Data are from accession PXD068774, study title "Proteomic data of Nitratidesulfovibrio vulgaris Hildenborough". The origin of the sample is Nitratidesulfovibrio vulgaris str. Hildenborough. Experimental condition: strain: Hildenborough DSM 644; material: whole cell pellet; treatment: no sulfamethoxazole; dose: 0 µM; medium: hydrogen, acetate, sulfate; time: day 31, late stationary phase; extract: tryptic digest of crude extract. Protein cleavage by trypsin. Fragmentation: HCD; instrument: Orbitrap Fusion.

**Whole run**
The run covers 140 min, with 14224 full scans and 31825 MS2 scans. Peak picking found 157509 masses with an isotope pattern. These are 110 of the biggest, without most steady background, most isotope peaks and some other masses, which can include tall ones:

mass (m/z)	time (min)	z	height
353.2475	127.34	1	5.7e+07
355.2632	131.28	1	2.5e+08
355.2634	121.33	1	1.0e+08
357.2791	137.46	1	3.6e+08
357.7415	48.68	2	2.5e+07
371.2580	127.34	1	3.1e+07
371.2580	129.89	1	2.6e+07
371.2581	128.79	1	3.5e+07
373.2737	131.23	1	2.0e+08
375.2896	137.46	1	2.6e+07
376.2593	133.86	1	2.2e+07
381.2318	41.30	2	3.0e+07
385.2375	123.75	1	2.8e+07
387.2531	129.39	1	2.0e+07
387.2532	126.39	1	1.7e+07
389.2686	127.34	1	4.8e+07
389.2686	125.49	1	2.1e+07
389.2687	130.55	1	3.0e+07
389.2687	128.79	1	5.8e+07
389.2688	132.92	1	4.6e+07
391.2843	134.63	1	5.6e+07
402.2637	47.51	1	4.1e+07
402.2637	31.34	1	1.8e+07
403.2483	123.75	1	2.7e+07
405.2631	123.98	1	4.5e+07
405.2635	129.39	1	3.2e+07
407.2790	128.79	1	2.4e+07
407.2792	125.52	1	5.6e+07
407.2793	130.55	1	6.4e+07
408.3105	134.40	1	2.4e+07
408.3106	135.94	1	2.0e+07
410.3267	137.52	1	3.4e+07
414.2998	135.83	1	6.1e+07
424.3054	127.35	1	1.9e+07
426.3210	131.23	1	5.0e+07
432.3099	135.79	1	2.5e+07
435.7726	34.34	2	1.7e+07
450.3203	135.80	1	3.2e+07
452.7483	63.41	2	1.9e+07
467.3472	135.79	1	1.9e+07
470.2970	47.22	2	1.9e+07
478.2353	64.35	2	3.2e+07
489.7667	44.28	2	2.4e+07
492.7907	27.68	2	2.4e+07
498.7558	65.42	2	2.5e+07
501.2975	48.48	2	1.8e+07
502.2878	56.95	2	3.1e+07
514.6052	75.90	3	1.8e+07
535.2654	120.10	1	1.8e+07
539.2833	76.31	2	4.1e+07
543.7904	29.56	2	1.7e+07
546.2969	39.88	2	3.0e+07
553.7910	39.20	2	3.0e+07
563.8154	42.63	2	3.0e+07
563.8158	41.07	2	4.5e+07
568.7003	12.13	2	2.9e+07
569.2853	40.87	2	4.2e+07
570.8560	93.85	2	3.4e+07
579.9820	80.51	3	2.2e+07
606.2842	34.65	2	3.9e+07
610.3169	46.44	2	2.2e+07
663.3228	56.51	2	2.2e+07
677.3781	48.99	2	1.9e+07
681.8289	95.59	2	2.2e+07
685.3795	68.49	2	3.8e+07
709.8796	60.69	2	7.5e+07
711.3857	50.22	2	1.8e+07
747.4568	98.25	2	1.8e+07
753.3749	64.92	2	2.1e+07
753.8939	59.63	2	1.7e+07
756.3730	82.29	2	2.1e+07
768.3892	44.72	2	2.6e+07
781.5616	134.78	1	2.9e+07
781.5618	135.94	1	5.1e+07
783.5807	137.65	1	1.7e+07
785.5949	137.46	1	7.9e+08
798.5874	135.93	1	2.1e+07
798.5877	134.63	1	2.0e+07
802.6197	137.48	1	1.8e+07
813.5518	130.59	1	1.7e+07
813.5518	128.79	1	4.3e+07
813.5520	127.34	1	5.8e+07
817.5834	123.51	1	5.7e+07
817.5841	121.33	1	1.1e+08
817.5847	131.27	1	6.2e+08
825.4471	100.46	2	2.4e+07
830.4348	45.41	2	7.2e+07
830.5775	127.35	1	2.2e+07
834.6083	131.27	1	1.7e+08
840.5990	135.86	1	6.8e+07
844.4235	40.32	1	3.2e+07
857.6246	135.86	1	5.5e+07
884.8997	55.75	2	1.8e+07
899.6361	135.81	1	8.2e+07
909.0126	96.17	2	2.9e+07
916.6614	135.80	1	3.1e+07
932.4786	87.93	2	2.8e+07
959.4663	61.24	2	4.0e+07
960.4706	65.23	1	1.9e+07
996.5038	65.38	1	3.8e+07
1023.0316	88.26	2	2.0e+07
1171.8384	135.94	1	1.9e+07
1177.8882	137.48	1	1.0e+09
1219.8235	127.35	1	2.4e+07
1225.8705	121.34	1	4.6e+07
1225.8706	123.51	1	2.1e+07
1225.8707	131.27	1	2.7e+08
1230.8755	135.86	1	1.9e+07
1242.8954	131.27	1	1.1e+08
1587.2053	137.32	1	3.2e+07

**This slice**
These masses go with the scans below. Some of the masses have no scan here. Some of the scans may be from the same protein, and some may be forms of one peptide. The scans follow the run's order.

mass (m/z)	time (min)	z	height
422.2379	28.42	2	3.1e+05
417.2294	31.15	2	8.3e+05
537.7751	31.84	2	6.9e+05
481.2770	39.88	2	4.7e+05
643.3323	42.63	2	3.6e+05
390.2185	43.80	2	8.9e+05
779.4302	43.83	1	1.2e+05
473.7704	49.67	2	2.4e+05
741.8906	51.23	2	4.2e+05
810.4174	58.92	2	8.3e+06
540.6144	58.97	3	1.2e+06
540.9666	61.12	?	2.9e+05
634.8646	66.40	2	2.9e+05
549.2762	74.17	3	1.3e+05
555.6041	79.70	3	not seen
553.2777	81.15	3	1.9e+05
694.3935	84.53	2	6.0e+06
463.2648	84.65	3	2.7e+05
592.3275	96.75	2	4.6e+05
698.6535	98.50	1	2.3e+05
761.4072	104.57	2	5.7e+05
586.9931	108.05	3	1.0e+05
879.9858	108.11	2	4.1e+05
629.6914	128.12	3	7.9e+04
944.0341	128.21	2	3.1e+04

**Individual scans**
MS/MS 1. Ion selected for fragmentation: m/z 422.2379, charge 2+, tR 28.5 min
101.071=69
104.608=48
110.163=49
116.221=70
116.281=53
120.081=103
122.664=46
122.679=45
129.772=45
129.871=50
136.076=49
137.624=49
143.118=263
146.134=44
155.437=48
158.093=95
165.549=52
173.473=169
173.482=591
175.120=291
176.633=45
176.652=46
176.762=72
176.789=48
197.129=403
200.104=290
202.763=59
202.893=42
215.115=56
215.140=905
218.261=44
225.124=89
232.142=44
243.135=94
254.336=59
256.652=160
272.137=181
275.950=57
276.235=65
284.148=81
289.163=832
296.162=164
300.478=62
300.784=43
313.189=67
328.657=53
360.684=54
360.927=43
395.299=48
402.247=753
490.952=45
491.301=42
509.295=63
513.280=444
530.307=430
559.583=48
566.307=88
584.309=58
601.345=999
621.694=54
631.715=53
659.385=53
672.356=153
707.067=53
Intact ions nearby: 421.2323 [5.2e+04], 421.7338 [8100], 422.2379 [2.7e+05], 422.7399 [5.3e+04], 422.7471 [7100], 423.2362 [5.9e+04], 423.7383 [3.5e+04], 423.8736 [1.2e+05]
Candidate: ELAQLGGR (98%)
Peak identities: Imm-Q 101.071 | y1-NH3 158.093 | y1 175.120 | internal AQ 200.104 | y2-NH3 215.115 | a2 215.140 | b2-H2O 225.124 | y2 232.142 | b2 243.135 | y3-NH3 272.137 | y3 289.163 | b3-H2O 296.162 | internal LAQ 313.189 | y4 402.247 | y5-NH3 513.280 | y5 530.307 | y6 601.345

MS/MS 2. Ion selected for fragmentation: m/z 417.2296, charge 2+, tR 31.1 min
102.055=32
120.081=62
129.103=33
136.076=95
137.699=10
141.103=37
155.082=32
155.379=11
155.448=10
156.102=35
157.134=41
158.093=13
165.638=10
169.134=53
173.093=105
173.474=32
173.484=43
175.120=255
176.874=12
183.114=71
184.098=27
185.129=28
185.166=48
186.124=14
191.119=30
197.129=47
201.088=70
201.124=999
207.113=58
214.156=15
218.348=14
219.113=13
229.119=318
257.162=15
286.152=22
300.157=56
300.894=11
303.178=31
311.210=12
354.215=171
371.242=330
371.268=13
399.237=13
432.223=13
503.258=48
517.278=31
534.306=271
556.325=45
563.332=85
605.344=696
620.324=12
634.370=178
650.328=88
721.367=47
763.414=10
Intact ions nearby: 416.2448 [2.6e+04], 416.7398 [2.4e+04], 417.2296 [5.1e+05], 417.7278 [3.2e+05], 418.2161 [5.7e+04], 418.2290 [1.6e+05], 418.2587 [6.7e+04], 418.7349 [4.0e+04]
Candidate: DLAYPVR (85%)
Peak identities: Imm-Y 136.076 | internal LA-CO 157.134 | y1-NH3 158.093 | internal PV-CO 169.134 | y1 175.120 | internal LA 185.129 | internal PV 197.129 | a2 201.124 | b2 229.119 | y2-NH3 257.162 | b3 300.157 | y5 2+ 303.178 | y3-NH3 354.215 | y3 371.242 | y4-NH3 517.278 | y4 534.306 | y5 605.344

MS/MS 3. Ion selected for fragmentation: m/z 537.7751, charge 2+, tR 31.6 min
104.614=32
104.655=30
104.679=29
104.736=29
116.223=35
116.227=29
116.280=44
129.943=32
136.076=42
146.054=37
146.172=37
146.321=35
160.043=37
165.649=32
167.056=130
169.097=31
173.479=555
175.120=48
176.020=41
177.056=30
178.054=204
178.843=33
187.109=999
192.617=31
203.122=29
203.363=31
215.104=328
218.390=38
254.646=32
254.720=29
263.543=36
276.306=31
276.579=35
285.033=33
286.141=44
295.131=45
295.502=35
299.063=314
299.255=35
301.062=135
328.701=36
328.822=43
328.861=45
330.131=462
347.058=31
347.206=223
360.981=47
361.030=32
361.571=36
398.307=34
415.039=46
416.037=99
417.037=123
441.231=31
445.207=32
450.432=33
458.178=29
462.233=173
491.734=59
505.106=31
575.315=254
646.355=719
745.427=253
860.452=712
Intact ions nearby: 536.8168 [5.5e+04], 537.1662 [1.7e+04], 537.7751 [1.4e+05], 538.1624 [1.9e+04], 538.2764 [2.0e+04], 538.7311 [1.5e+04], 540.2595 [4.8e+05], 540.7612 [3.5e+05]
Candidate: DVDVALDTAR (99%)
Peak identities: y1 175.120 | a2 187.109 | b2 215.104 | internal DVA 286.141 | b3 330.131 | y3 347.206 | y4-NH3 445.207 | y4 462.233 | y5 575.315 | y6 646.355 | y7 745.427 | y8 860.452

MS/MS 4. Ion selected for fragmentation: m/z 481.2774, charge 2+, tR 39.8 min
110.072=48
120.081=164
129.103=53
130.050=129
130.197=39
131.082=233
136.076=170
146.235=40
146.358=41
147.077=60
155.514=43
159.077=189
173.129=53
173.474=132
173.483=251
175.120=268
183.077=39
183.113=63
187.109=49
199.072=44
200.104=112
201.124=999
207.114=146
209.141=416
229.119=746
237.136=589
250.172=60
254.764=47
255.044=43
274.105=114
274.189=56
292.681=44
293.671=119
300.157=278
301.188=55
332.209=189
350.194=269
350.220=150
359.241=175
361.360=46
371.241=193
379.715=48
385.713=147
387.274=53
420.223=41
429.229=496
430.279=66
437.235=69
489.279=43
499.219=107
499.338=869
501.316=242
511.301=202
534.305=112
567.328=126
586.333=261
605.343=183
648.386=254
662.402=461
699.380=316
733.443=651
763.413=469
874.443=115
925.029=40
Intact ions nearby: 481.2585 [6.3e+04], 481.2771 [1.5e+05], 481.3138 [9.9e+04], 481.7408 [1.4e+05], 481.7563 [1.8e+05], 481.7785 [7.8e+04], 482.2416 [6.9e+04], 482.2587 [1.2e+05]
Candidate: unidentified

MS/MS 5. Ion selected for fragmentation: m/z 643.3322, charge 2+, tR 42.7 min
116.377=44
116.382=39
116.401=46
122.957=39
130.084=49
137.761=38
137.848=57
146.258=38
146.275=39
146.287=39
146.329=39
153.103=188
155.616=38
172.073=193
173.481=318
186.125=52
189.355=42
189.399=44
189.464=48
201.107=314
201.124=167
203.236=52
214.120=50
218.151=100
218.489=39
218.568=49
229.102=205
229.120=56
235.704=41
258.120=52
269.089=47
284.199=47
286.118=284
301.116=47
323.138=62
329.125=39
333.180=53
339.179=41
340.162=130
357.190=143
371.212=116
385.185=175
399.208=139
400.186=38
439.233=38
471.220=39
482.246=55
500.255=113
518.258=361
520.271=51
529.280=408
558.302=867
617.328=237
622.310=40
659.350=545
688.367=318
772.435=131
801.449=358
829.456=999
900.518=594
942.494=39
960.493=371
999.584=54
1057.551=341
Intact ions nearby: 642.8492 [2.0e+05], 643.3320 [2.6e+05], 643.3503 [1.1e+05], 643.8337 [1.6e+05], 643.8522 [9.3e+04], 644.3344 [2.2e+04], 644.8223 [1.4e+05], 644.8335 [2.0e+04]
Candidate: EVPMGLTPASAGR (99%)
Peak identities: internal PM-CO 201.107 | a2 201.124 | internal PM 229.102 | b2 229.120 | internal PMGL 399.208 | internal PMGLT 500.255 | y11-H2O 2+ 520.271 | y11 2+ 529.280 | y6 558.302 | y7 659.350 | y8 772.435 | y9 829.456 | y10-H2O 942.494 | y10 960.493 | y11 1057.551
Another precursor seems to contribute: GNNVVLAVGQDAK (2+), giving b2 172.073 | y2 218.151 | b3 286.118 | y3 333.180 | b4 385.185 | y5 518.258 | y6 617.328 | y7 688.367 | y8 801.449 | y9 900.518 | y10 999.584

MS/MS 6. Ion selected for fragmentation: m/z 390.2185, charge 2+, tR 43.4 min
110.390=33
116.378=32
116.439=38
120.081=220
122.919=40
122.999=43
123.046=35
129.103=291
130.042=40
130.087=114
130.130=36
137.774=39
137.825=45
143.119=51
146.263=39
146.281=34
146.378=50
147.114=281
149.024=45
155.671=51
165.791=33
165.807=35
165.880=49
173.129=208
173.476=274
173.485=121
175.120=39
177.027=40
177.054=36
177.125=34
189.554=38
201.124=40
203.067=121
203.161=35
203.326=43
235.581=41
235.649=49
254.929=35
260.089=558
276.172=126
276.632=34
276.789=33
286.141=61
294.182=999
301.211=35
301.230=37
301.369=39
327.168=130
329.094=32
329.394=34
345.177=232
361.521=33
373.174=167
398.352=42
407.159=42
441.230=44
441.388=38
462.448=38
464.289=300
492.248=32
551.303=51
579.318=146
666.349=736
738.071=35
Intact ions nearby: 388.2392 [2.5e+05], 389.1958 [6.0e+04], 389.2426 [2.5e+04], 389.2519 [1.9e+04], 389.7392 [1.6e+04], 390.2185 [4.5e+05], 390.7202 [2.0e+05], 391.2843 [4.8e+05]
Candidate: ISDGIFK (99%)
Peak identities: Imm-F 120.081 | y1-H2O 129.103 | y1-NH3 130.087 | y1 147.114 | a2 173.129 | b2 201.124 | internal SD 203.067 | internal SDG 260.089 | y2-H2O 276.172 | internal DGI 286.141 | y2 294.182 | a4 345.177 | b4 373.174 | y4 464.289 | y5 579.318 | y6 666.349

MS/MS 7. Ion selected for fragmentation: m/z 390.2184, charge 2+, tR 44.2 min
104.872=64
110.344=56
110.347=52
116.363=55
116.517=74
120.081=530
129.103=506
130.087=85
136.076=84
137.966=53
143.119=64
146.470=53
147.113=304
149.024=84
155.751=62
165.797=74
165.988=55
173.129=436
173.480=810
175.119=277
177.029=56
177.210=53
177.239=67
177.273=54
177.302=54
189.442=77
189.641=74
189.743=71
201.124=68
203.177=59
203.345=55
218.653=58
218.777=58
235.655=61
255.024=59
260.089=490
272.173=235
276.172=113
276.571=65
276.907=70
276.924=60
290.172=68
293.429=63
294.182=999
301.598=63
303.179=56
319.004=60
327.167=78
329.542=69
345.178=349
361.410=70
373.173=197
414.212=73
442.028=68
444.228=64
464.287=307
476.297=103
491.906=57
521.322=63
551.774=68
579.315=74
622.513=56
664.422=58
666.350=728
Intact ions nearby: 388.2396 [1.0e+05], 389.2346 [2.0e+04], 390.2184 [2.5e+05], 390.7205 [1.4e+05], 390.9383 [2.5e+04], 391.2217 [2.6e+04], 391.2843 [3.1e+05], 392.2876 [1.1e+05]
Same precursor as scan 6. Shared peaks include scan 6's b2, b4, y1, y2, y4, y5 and y6.
Candidate: ISDGIFK (99%)
Peak identities: Imm-F 120.081 | y1-H2O 129.103 | y1-NH3 130.087 | y1 147.113 | a2 173.129 | b2 201.124 | internal SDG 260.089 | y2-H2O 276.172 | y2 294.182 | a4 345.178 | b4 373.173 | y4 464.287 | y5 579.315 | y6 666.350

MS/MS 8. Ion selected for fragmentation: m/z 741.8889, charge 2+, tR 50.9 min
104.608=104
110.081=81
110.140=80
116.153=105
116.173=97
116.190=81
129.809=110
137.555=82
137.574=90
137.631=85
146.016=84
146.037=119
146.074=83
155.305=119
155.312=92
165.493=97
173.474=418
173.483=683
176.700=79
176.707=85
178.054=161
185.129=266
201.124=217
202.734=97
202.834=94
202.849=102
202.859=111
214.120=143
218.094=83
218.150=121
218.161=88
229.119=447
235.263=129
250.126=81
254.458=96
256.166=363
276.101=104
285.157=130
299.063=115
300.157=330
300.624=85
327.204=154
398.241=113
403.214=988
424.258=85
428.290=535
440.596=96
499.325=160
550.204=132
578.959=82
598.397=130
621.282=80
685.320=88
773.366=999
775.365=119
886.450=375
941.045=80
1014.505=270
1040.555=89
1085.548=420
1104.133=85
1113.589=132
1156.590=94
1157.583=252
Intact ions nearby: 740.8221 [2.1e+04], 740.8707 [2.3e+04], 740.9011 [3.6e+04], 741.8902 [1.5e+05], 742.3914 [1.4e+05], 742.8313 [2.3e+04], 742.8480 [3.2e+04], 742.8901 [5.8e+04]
Candidate: LAAAAAQLPTGDPMR (99%)
Peak identities: b2 185.129 | internal AAA 214.120 | b3 256.166 | internal AAAA 285.157 | b4 327.204 | b5 398.241 | y3 403.214 | y7 773.366 | y8 886.450 | y9 1014.505 | y10 1085.548 | y11 1156.590

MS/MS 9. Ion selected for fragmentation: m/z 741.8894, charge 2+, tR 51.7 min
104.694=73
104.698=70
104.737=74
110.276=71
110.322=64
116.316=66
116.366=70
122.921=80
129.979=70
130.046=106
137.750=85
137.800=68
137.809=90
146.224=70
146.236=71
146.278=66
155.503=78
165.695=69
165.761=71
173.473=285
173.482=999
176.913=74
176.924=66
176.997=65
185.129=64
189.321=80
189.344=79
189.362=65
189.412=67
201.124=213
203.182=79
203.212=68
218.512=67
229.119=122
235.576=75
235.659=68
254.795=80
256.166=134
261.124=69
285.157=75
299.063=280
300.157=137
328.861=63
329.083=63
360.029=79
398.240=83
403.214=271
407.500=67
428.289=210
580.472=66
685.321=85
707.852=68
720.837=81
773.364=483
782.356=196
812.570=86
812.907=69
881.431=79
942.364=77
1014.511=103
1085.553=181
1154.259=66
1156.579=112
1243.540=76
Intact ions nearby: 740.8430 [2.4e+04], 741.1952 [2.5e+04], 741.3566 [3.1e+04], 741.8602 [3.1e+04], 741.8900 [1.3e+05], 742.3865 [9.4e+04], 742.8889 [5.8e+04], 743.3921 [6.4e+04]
Same precursor as scan 8. Recurring here: that scan's b2, b3, b5, y3, y7, y9, y10 and y11.
Candidate: LAAAAAQLPTGDPMR (99%)
Peak identities: b2 185.129 | b3 256.166 | b5 398.240 | y3 403.214 | y7 773.364 | y9 1014.511 | y10 1085.553 | y11 1156.579

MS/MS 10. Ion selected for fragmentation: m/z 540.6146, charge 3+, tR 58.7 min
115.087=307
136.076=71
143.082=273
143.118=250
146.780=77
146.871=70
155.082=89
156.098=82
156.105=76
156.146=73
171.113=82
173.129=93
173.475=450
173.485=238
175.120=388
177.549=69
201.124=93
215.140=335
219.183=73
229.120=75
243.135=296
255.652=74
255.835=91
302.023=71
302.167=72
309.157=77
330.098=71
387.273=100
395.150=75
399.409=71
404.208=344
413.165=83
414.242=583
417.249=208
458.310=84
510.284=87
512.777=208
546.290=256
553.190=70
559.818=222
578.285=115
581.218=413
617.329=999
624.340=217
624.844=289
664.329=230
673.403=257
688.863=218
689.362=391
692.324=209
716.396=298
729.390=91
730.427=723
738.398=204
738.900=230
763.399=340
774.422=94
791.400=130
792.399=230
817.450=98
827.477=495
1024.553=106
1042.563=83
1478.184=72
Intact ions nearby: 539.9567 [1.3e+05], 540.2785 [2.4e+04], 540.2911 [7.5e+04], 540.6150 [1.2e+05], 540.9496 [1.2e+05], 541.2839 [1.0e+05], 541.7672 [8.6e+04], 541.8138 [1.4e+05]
Candidate: LEYTAPGATVAELER (99%)
Peak identities: Imm-Y 136.076 | y1 175.120 | a2 215.140 | b2 243.135 | y3 417.249 | y10-H2O 2+ 512.777 | y4 546.290 | b5 578.285 | y5 617.329 | y13 2+ 689.362 | y6 716.396 | y7 817.450 | y10-H2O 1024.553 | y10 1042.563

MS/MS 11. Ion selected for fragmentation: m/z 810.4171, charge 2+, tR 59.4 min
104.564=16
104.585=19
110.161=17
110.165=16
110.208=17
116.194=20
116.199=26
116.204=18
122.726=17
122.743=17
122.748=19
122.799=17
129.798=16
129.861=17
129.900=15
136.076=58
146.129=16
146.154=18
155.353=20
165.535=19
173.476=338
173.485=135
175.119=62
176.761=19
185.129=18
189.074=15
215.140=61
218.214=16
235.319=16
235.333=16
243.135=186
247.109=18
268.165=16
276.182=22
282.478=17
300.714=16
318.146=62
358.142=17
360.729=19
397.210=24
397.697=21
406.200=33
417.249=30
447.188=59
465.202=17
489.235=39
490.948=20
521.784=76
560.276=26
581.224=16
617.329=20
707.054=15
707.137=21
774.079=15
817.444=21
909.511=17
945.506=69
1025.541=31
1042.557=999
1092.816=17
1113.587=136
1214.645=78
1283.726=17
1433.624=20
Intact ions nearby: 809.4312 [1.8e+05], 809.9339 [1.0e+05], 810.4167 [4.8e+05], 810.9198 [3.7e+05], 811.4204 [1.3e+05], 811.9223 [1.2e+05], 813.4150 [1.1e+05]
Same neutral mass as scan 10, in a different charge state. Shared peaks include that scan's b2, y1, y3, y5, y7 and y10.
Candidate: LEYTAPGATVAELER (99%)
Peak identities: Imm-Y 136.076 | y1 175.119 | a2 215.140 | b2 243.135 | b3 406.200 | y3 417.249 | internal EYTA 465.202 | b4-H2O 489.235 | y10 2+ 521.784 | b5-H2O 560.276 | y5 617.329 | y7 817.444 | y9 945.506 | y10-NH3 1025.541 | y10 1042.557 | y11 1113.587 | y12 1214.645

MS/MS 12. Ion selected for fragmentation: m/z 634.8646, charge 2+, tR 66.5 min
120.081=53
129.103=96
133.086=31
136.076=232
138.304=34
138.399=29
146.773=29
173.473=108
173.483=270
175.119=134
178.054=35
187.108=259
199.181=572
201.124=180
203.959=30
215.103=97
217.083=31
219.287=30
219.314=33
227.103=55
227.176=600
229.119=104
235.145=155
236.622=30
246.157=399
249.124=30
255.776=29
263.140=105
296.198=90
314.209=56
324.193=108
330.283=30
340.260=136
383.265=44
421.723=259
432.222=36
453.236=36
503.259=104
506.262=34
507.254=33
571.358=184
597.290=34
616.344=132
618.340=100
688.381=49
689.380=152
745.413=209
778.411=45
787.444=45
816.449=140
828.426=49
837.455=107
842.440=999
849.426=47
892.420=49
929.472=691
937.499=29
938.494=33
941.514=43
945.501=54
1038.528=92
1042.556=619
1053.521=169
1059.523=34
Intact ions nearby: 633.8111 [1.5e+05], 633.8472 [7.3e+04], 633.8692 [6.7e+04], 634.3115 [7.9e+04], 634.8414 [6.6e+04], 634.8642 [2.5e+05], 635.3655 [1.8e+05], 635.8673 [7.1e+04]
Candidate: LLLSPELAADAR (99%)
Peak identities: y1 175.119 | a2 199.181 | internal LS 201.124 | internal PE 227.103 | b2 227.176 | y2 246.157 | internal LLS-H2O 296.198 | internal LLS 314.209 | b3 340.260 | y8 2+ 421.723 | y4 432.222 | y5 503.259 | internal PELAAD 597.290 | y6 616.344 | y8 842.440 | y9 929.472 | y10 1042.556

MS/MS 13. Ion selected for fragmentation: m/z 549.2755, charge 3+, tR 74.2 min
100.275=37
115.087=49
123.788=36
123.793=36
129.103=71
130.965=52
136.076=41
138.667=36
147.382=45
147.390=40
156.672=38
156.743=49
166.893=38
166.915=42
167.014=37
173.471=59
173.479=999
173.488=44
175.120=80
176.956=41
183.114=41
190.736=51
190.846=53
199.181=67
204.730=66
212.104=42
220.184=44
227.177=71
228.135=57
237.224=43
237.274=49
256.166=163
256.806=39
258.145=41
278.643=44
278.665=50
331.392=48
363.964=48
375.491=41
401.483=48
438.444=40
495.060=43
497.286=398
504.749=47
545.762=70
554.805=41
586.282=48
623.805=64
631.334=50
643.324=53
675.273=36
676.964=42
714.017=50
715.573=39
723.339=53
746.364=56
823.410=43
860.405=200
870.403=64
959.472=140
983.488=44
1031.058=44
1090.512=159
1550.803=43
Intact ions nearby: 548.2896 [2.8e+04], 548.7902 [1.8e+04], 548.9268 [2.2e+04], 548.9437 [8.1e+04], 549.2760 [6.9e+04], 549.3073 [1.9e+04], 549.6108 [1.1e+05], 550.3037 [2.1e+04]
Candidate: LNATGVMVNDHTAFR (99%)
Peak identities: y1 175.120 | b2 228.135 | y9 2+ 545.762 | y11 2+ 623.805 | y5 631.334 | y6 746.364 | p 2+ 823.410 | y7 860.405 | y8 959.472 | y9 1090.512

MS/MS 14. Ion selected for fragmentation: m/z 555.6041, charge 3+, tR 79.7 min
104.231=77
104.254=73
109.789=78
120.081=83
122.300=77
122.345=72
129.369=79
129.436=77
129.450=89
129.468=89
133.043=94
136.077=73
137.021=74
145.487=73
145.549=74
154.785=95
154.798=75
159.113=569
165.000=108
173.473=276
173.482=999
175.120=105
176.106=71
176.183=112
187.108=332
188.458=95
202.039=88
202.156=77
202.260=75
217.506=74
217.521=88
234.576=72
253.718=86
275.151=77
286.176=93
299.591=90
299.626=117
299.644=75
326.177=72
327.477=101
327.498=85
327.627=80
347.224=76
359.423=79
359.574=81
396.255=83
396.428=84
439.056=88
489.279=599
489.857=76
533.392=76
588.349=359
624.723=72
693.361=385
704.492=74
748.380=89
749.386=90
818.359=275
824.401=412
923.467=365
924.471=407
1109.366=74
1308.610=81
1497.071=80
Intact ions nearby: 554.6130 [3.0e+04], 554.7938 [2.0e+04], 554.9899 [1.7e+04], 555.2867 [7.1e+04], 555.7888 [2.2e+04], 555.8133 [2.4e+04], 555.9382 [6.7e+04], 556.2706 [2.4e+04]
Candidate: GGFYHAGQVC[Carbamidomethyl]VSVQR (90%)
Peak identities: Imm-F 120.081 | Imm-C(cam) 133.043 | Imm-Y 136.077 | y1 175.120 | y4 489.279 | y5 588.349 | y6 748.380 | b8 818.359

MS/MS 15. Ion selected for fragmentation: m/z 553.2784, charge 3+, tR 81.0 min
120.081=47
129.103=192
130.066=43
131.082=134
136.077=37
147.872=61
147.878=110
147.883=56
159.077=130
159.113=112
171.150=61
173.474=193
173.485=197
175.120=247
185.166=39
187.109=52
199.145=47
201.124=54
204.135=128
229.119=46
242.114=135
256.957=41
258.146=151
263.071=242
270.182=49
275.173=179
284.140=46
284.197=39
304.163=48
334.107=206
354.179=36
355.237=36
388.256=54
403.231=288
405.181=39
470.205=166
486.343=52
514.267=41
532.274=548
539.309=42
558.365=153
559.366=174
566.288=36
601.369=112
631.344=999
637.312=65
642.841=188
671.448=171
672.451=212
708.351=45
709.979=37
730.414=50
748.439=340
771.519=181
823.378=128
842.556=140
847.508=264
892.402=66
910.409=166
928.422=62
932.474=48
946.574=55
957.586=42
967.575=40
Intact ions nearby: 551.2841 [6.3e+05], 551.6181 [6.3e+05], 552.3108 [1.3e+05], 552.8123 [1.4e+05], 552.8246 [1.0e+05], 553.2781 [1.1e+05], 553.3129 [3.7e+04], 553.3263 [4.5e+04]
Candidate: EGGKPWADSVVEVER (99%)
Peak identities: a2 159.077 | y1 175.120 | y2 304.163 | b4-H2O 354.179 | y3 403.231 | internal PWAD 470.205 | y4-H2O 514.267 | y4 532.274 | y5 631.344 | b6-H2O 637.312 | b7-H2O 708.351 | y6 730.414 | b8-H2O 823.378 | b9-H2O 910.409 | b9 928.422 | y8 932.474

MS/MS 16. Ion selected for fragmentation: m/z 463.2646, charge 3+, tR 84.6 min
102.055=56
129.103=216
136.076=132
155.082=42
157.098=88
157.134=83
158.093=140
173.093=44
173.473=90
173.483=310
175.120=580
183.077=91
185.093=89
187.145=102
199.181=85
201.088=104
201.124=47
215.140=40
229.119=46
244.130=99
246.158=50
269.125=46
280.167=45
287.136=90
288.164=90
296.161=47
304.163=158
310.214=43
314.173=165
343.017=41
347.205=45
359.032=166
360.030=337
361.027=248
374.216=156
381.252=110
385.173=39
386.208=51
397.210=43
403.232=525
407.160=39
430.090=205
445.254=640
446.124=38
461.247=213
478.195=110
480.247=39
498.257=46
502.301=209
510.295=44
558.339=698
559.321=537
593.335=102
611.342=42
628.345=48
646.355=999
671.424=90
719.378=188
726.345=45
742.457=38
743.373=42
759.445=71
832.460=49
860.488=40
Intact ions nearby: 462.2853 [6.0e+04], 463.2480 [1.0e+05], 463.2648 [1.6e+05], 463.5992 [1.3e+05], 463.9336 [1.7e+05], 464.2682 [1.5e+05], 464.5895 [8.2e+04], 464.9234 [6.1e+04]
Candidate: EALLTTLSGVVER (99%)
Peak identities: a1 102.055 | internal GV-CO 129.103 | internal GV 157.098 | y1-NH3 158.093 | a2 173.093 | y1 175.120 | b2-H2O 183.077 | internal LT-CO 187.145 | b2 201.088 | internal LS 201.124 | internal LT 215.140 | internal VE 229.119 | internal SGV 244.130 | y5 2+ 280.167 | y2-NH3 287.136 | b3-H2O 296.161 | y2 304.163 | b3 314.173 | y3-NH3 386.208 | y3 403.232 | y4 502.301 | b5-H2O 510.295 | y5 559.321 | b6-H2O 611.342 | y6-H2O 628.345 | y6 646.355 | y7 759.445 | y8 860.488

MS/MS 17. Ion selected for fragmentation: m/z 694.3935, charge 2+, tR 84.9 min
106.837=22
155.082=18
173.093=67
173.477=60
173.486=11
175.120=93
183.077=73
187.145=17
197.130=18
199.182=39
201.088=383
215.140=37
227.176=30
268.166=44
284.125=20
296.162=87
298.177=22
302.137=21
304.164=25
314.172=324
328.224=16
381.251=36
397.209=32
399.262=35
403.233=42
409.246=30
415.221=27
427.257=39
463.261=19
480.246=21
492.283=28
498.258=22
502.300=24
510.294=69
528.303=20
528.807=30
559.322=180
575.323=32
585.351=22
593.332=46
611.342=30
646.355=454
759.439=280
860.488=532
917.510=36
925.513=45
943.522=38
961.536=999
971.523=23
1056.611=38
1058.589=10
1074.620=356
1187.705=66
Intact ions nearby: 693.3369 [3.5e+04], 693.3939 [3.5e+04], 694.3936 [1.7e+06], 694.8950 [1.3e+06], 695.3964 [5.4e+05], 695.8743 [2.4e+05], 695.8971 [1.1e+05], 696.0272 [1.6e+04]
The same neutral mass as scan 16, at another charge and at about the same time. Shared peaks include that scan's y1, y2, y3, y4, y5, y6, y7 and y8.
Candidate: EALLTTLSGVVER (99%)
Peak identities: a2 173.093 | y1 175.120 | b2-H2O 183.077 | internal LT-CO 187.145 | internal LT-H2O 197.130 | internal LL-CO 199.182 | b2 201.088 | internal LT 215.140 | internal LL 227.176 | b3-H2O 296.162 | y2 304.164 | b3 314.172 | internal LLT 328.224 | a4 399.262 | y3 403.233 | b4-H2O 409.246 | b4 427.257 | y4 502.300 | b5-H2O 510.294 | b5 528.303 | y10-H2O 2+ 528.807 | y5 559.322 | y11-H2O 2+ 585.351 | b6-H2O 611.342 | y6 646.355 | y7 759.439 | y8 860.488 | y9-H2O 943.522 | y9 961.536 | y10-H2O 1056.611 | y10 1074.620 | y11 1187.705

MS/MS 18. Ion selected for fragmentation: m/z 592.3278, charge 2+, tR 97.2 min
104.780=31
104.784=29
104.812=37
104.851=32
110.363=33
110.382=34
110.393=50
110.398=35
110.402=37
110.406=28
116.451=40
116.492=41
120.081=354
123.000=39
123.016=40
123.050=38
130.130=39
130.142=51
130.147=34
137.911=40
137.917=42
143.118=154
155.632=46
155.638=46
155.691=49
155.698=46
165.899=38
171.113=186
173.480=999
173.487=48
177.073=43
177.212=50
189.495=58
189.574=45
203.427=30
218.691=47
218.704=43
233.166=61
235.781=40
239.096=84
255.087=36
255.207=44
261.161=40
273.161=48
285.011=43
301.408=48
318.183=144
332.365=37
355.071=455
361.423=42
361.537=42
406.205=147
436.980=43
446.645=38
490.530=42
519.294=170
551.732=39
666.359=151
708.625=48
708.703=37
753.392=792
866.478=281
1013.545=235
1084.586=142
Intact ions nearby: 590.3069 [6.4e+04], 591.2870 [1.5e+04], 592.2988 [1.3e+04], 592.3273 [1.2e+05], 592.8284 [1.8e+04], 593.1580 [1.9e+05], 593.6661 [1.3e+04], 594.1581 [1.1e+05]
Candidate: VAFLSFIGSSR (99%)
Peak identities: Imm-F 120.081 | a2 143.118 | b2 171.113 | internal FL-CO 233.166 | internal FL 261.161 | b3 318.183 | y4 406.205 | y5 519.294 | y6 666.359 | y7 753.392 | y8 866.478 | y9 1013.545 | y10 1084.586

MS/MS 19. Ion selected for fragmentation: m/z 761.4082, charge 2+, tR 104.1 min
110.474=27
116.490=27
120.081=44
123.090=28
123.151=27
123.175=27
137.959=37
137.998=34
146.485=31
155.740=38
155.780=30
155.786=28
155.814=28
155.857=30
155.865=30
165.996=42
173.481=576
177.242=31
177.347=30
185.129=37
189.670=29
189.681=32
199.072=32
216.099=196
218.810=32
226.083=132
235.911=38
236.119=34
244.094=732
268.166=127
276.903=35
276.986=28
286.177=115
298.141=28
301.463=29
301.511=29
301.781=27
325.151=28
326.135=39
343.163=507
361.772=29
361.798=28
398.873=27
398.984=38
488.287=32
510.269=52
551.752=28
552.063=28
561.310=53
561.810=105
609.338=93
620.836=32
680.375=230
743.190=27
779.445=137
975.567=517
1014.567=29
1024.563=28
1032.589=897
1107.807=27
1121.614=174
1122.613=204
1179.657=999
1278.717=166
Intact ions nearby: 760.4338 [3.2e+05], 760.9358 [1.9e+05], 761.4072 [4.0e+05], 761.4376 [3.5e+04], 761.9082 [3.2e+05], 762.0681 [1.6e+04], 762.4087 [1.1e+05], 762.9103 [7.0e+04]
Candidate: NEVFGPVVAVFSTR (99%)
Peak identities: Imm-F 120.081 | a2 216.099 | b2-H2O 226.083 | b2 244.094 | b3-H2O 325.151 | b3-NH3 326.135 | b3 343.163 | y9 2+ 488.287 | y4 510.269 | y5 609.338 | y6 680.375 | y7 779.445 | y9 975.567 | y10 1032.589 | y11 1179.657 | y12 1278.717

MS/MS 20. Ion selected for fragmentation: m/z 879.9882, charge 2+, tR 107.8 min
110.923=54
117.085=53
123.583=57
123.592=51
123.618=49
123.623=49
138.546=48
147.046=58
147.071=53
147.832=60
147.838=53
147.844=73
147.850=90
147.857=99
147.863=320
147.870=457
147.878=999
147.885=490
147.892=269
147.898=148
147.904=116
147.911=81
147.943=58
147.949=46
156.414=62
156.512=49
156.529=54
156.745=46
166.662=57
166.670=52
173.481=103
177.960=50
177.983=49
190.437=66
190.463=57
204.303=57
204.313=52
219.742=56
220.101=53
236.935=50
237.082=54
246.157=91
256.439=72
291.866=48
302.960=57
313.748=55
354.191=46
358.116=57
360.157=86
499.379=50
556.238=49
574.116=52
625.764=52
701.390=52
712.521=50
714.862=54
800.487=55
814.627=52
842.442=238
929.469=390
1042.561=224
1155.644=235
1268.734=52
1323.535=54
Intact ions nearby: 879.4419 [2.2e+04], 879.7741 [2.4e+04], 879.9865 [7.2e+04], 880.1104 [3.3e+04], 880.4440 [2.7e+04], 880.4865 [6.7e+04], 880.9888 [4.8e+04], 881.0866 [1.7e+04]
Relative to scan 12, the neutral mass is about 490.25 Da heavier. Shared peaks include that scan's y2, y8, y9 and y10.
Candidate: FETLLLLSPELAADAR (90%)
Peak identities: y2 246.157 | b3-H2O 360.157 | y8 842.442 | y9 929.469 | y10 1042.561 | y11 1155.644 | y12 1268.734

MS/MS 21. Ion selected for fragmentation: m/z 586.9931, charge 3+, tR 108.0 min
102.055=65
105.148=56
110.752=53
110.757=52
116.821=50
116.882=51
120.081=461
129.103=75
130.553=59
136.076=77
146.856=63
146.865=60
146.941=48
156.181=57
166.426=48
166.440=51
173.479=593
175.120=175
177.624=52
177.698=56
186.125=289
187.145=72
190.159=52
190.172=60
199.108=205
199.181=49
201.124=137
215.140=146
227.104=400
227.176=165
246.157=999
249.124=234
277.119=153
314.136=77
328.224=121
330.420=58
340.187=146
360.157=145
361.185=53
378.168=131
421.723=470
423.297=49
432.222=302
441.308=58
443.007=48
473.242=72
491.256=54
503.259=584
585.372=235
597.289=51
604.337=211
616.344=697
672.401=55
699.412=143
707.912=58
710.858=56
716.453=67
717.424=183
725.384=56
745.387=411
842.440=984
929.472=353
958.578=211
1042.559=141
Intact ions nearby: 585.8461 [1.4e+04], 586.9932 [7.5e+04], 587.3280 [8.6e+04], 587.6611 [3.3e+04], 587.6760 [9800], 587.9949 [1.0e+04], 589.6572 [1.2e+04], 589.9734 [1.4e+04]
Same neutral mass as scan 20, in a different charge state and at about the same time. Shared peaks include scan 20's y2, y8, y9 and y10.
Candidate: FETLLLLSPELAADAR (99%)
Peak identities: Imm-E 102.055 | Imm-F 120.081 | y1 175.120 | internal TL-CO 187.145 | internal PE-CO 199.108 | internal LL-CO 199.181 | internal LS 201.124 | internal TL 215.140 | internal PE 227.104 | internal LL 227.176 | y2 246.157 | a2 249.124 | b2 277.119 | internal SPE 314.136 | internal TLL 328.224 | internal PEL 340.187 | b3-H2O 360.157 | y3 361.185 | b3 378.168 | y8 2+ 421.723 | y4 432.222 | internal TLLL 441.308 | b4-H2O 473.242 | b4 491.256 | y5 503.259 | internal PELAAD 597.289 | b5 604.337 | y6 616.344 | b6-H2O 699.412 | b6 717.424 | y7 745.387 | y8 842.440 | y9 929.472 | y10 1042.559

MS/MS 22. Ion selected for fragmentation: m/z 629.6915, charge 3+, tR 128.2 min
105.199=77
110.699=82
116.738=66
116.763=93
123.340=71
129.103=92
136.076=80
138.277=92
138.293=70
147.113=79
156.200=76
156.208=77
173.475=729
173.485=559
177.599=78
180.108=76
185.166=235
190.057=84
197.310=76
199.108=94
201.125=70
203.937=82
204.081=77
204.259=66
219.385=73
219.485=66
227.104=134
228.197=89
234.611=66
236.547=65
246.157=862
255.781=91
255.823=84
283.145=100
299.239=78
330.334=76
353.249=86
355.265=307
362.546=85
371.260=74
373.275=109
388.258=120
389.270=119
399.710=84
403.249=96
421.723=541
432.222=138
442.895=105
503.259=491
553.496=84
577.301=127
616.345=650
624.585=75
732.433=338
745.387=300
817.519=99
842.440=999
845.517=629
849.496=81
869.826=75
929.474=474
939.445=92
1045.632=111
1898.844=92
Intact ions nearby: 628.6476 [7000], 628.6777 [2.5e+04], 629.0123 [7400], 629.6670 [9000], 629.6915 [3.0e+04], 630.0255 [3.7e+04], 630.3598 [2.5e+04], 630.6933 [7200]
Relative to scan 20, the neutral mass is about 128.09 Da heavier. Recurring here: that scan's y2, y8 and y9.
Candidate: KFETLLLLSPELAADAR (99%)
Peak identities: internal PE-CO 199.108 | internal LS 201.125 | internal PE 227.104 | y2 246.157 | y8 2+ 421.723 | y4 432.222 | y5 503.259 | y6 616.345 | b6 732.433 | y7 745.387 | a7 817.519 | y8 842.440 | b7 845.517 | y9 929.474 | b9 1045.632

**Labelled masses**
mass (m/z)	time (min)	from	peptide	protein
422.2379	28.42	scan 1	ELAQLGGR	Aldehyde dehydrogenase (NADP) family protein (Q725Y0)
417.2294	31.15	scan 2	DLAYPVR	rpsF
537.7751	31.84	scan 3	DVDVALDTAR	Aldehyde dehydrogenase (NADP) family protein (Q725Y0)
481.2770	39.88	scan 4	unassigned	-
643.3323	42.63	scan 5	EVPMGLTPASAGR	Aldehyde dehydrogenase (NADP) family protein (Q725Y0)
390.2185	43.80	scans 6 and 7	ISDGIFK	rpsF
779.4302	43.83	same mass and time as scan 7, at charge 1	ISDGIFK	rpsF
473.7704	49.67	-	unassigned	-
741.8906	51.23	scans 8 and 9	LAAAAAQLPTGDPMR	Aldehyde dehydrogenase (NADP) family protein (Q725Y0)
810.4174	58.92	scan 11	LEYTAPGATVAELER	rpsF
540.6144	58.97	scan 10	LEYTAPGATVAELER	rpsF
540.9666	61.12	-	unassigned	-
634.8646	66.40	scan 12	LLLSPELAADAR	rpsF
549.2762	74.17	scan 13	LNATGVMVNDHTAFR	Aldehyde dehydrogenase (NADP) family protein (Q725Y0)
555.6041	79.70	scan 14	GGFYHAGQVC[Carbamidomethyl]VSVQR	Aldehyde dehydrogenase (NADP) family protein (Q725Y0)
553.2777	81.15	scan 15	EGGKPWADSVVEVER	Aldehyde dehydrogenase (NADP) family protein (Q725Y0)
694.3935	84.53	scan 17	EALLTTLSGVVER	rpsF
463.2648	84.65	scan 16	EALLTTLSGVVER	rpsF
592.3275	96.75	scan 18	VAFLSFIGSSR	Aldehyde dehydrogenase (NADP) family protein (Q725Y0)
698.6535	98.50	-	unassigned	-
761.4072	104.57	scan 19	NEVFGPVVAVFSTR	Aldehyde dehydrogenase (NADP) family protein (Q725Y0)
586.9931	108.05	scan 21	FETLLLLSPELAADAR	rpsF
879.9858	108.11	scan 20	FETLLLLSPELAADAR	rpsF
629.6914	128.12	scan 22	KFETLLLLSPELAADAR	rpsF
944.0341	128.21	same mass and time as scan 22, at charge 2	KFETLLLLSPELAADAR	rpsF

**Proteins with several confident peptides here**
- Scans 1, 3, 5, 8, 9, 13, 14, 15, 18 and 19: 9 peptides of Aldehyde dehydrogenase (NADP) family protein (DVU_3294, Q725Y0). These scans cover residues 74-88, 99-119, 206-216, 259-273, 288-302, 362-375, 399-408 and 410-424 of its 464 residues.
- Scans 2, 6, 7, 10, 11, 12, 16, 17, 20, 21 and 22: 7 peptides of Small ribosomal subunit protein bS6 (rpsF, Q72DH3). These scans cover residues 3-32, 47-53, 63-77 and 81-87 of its 101 residues.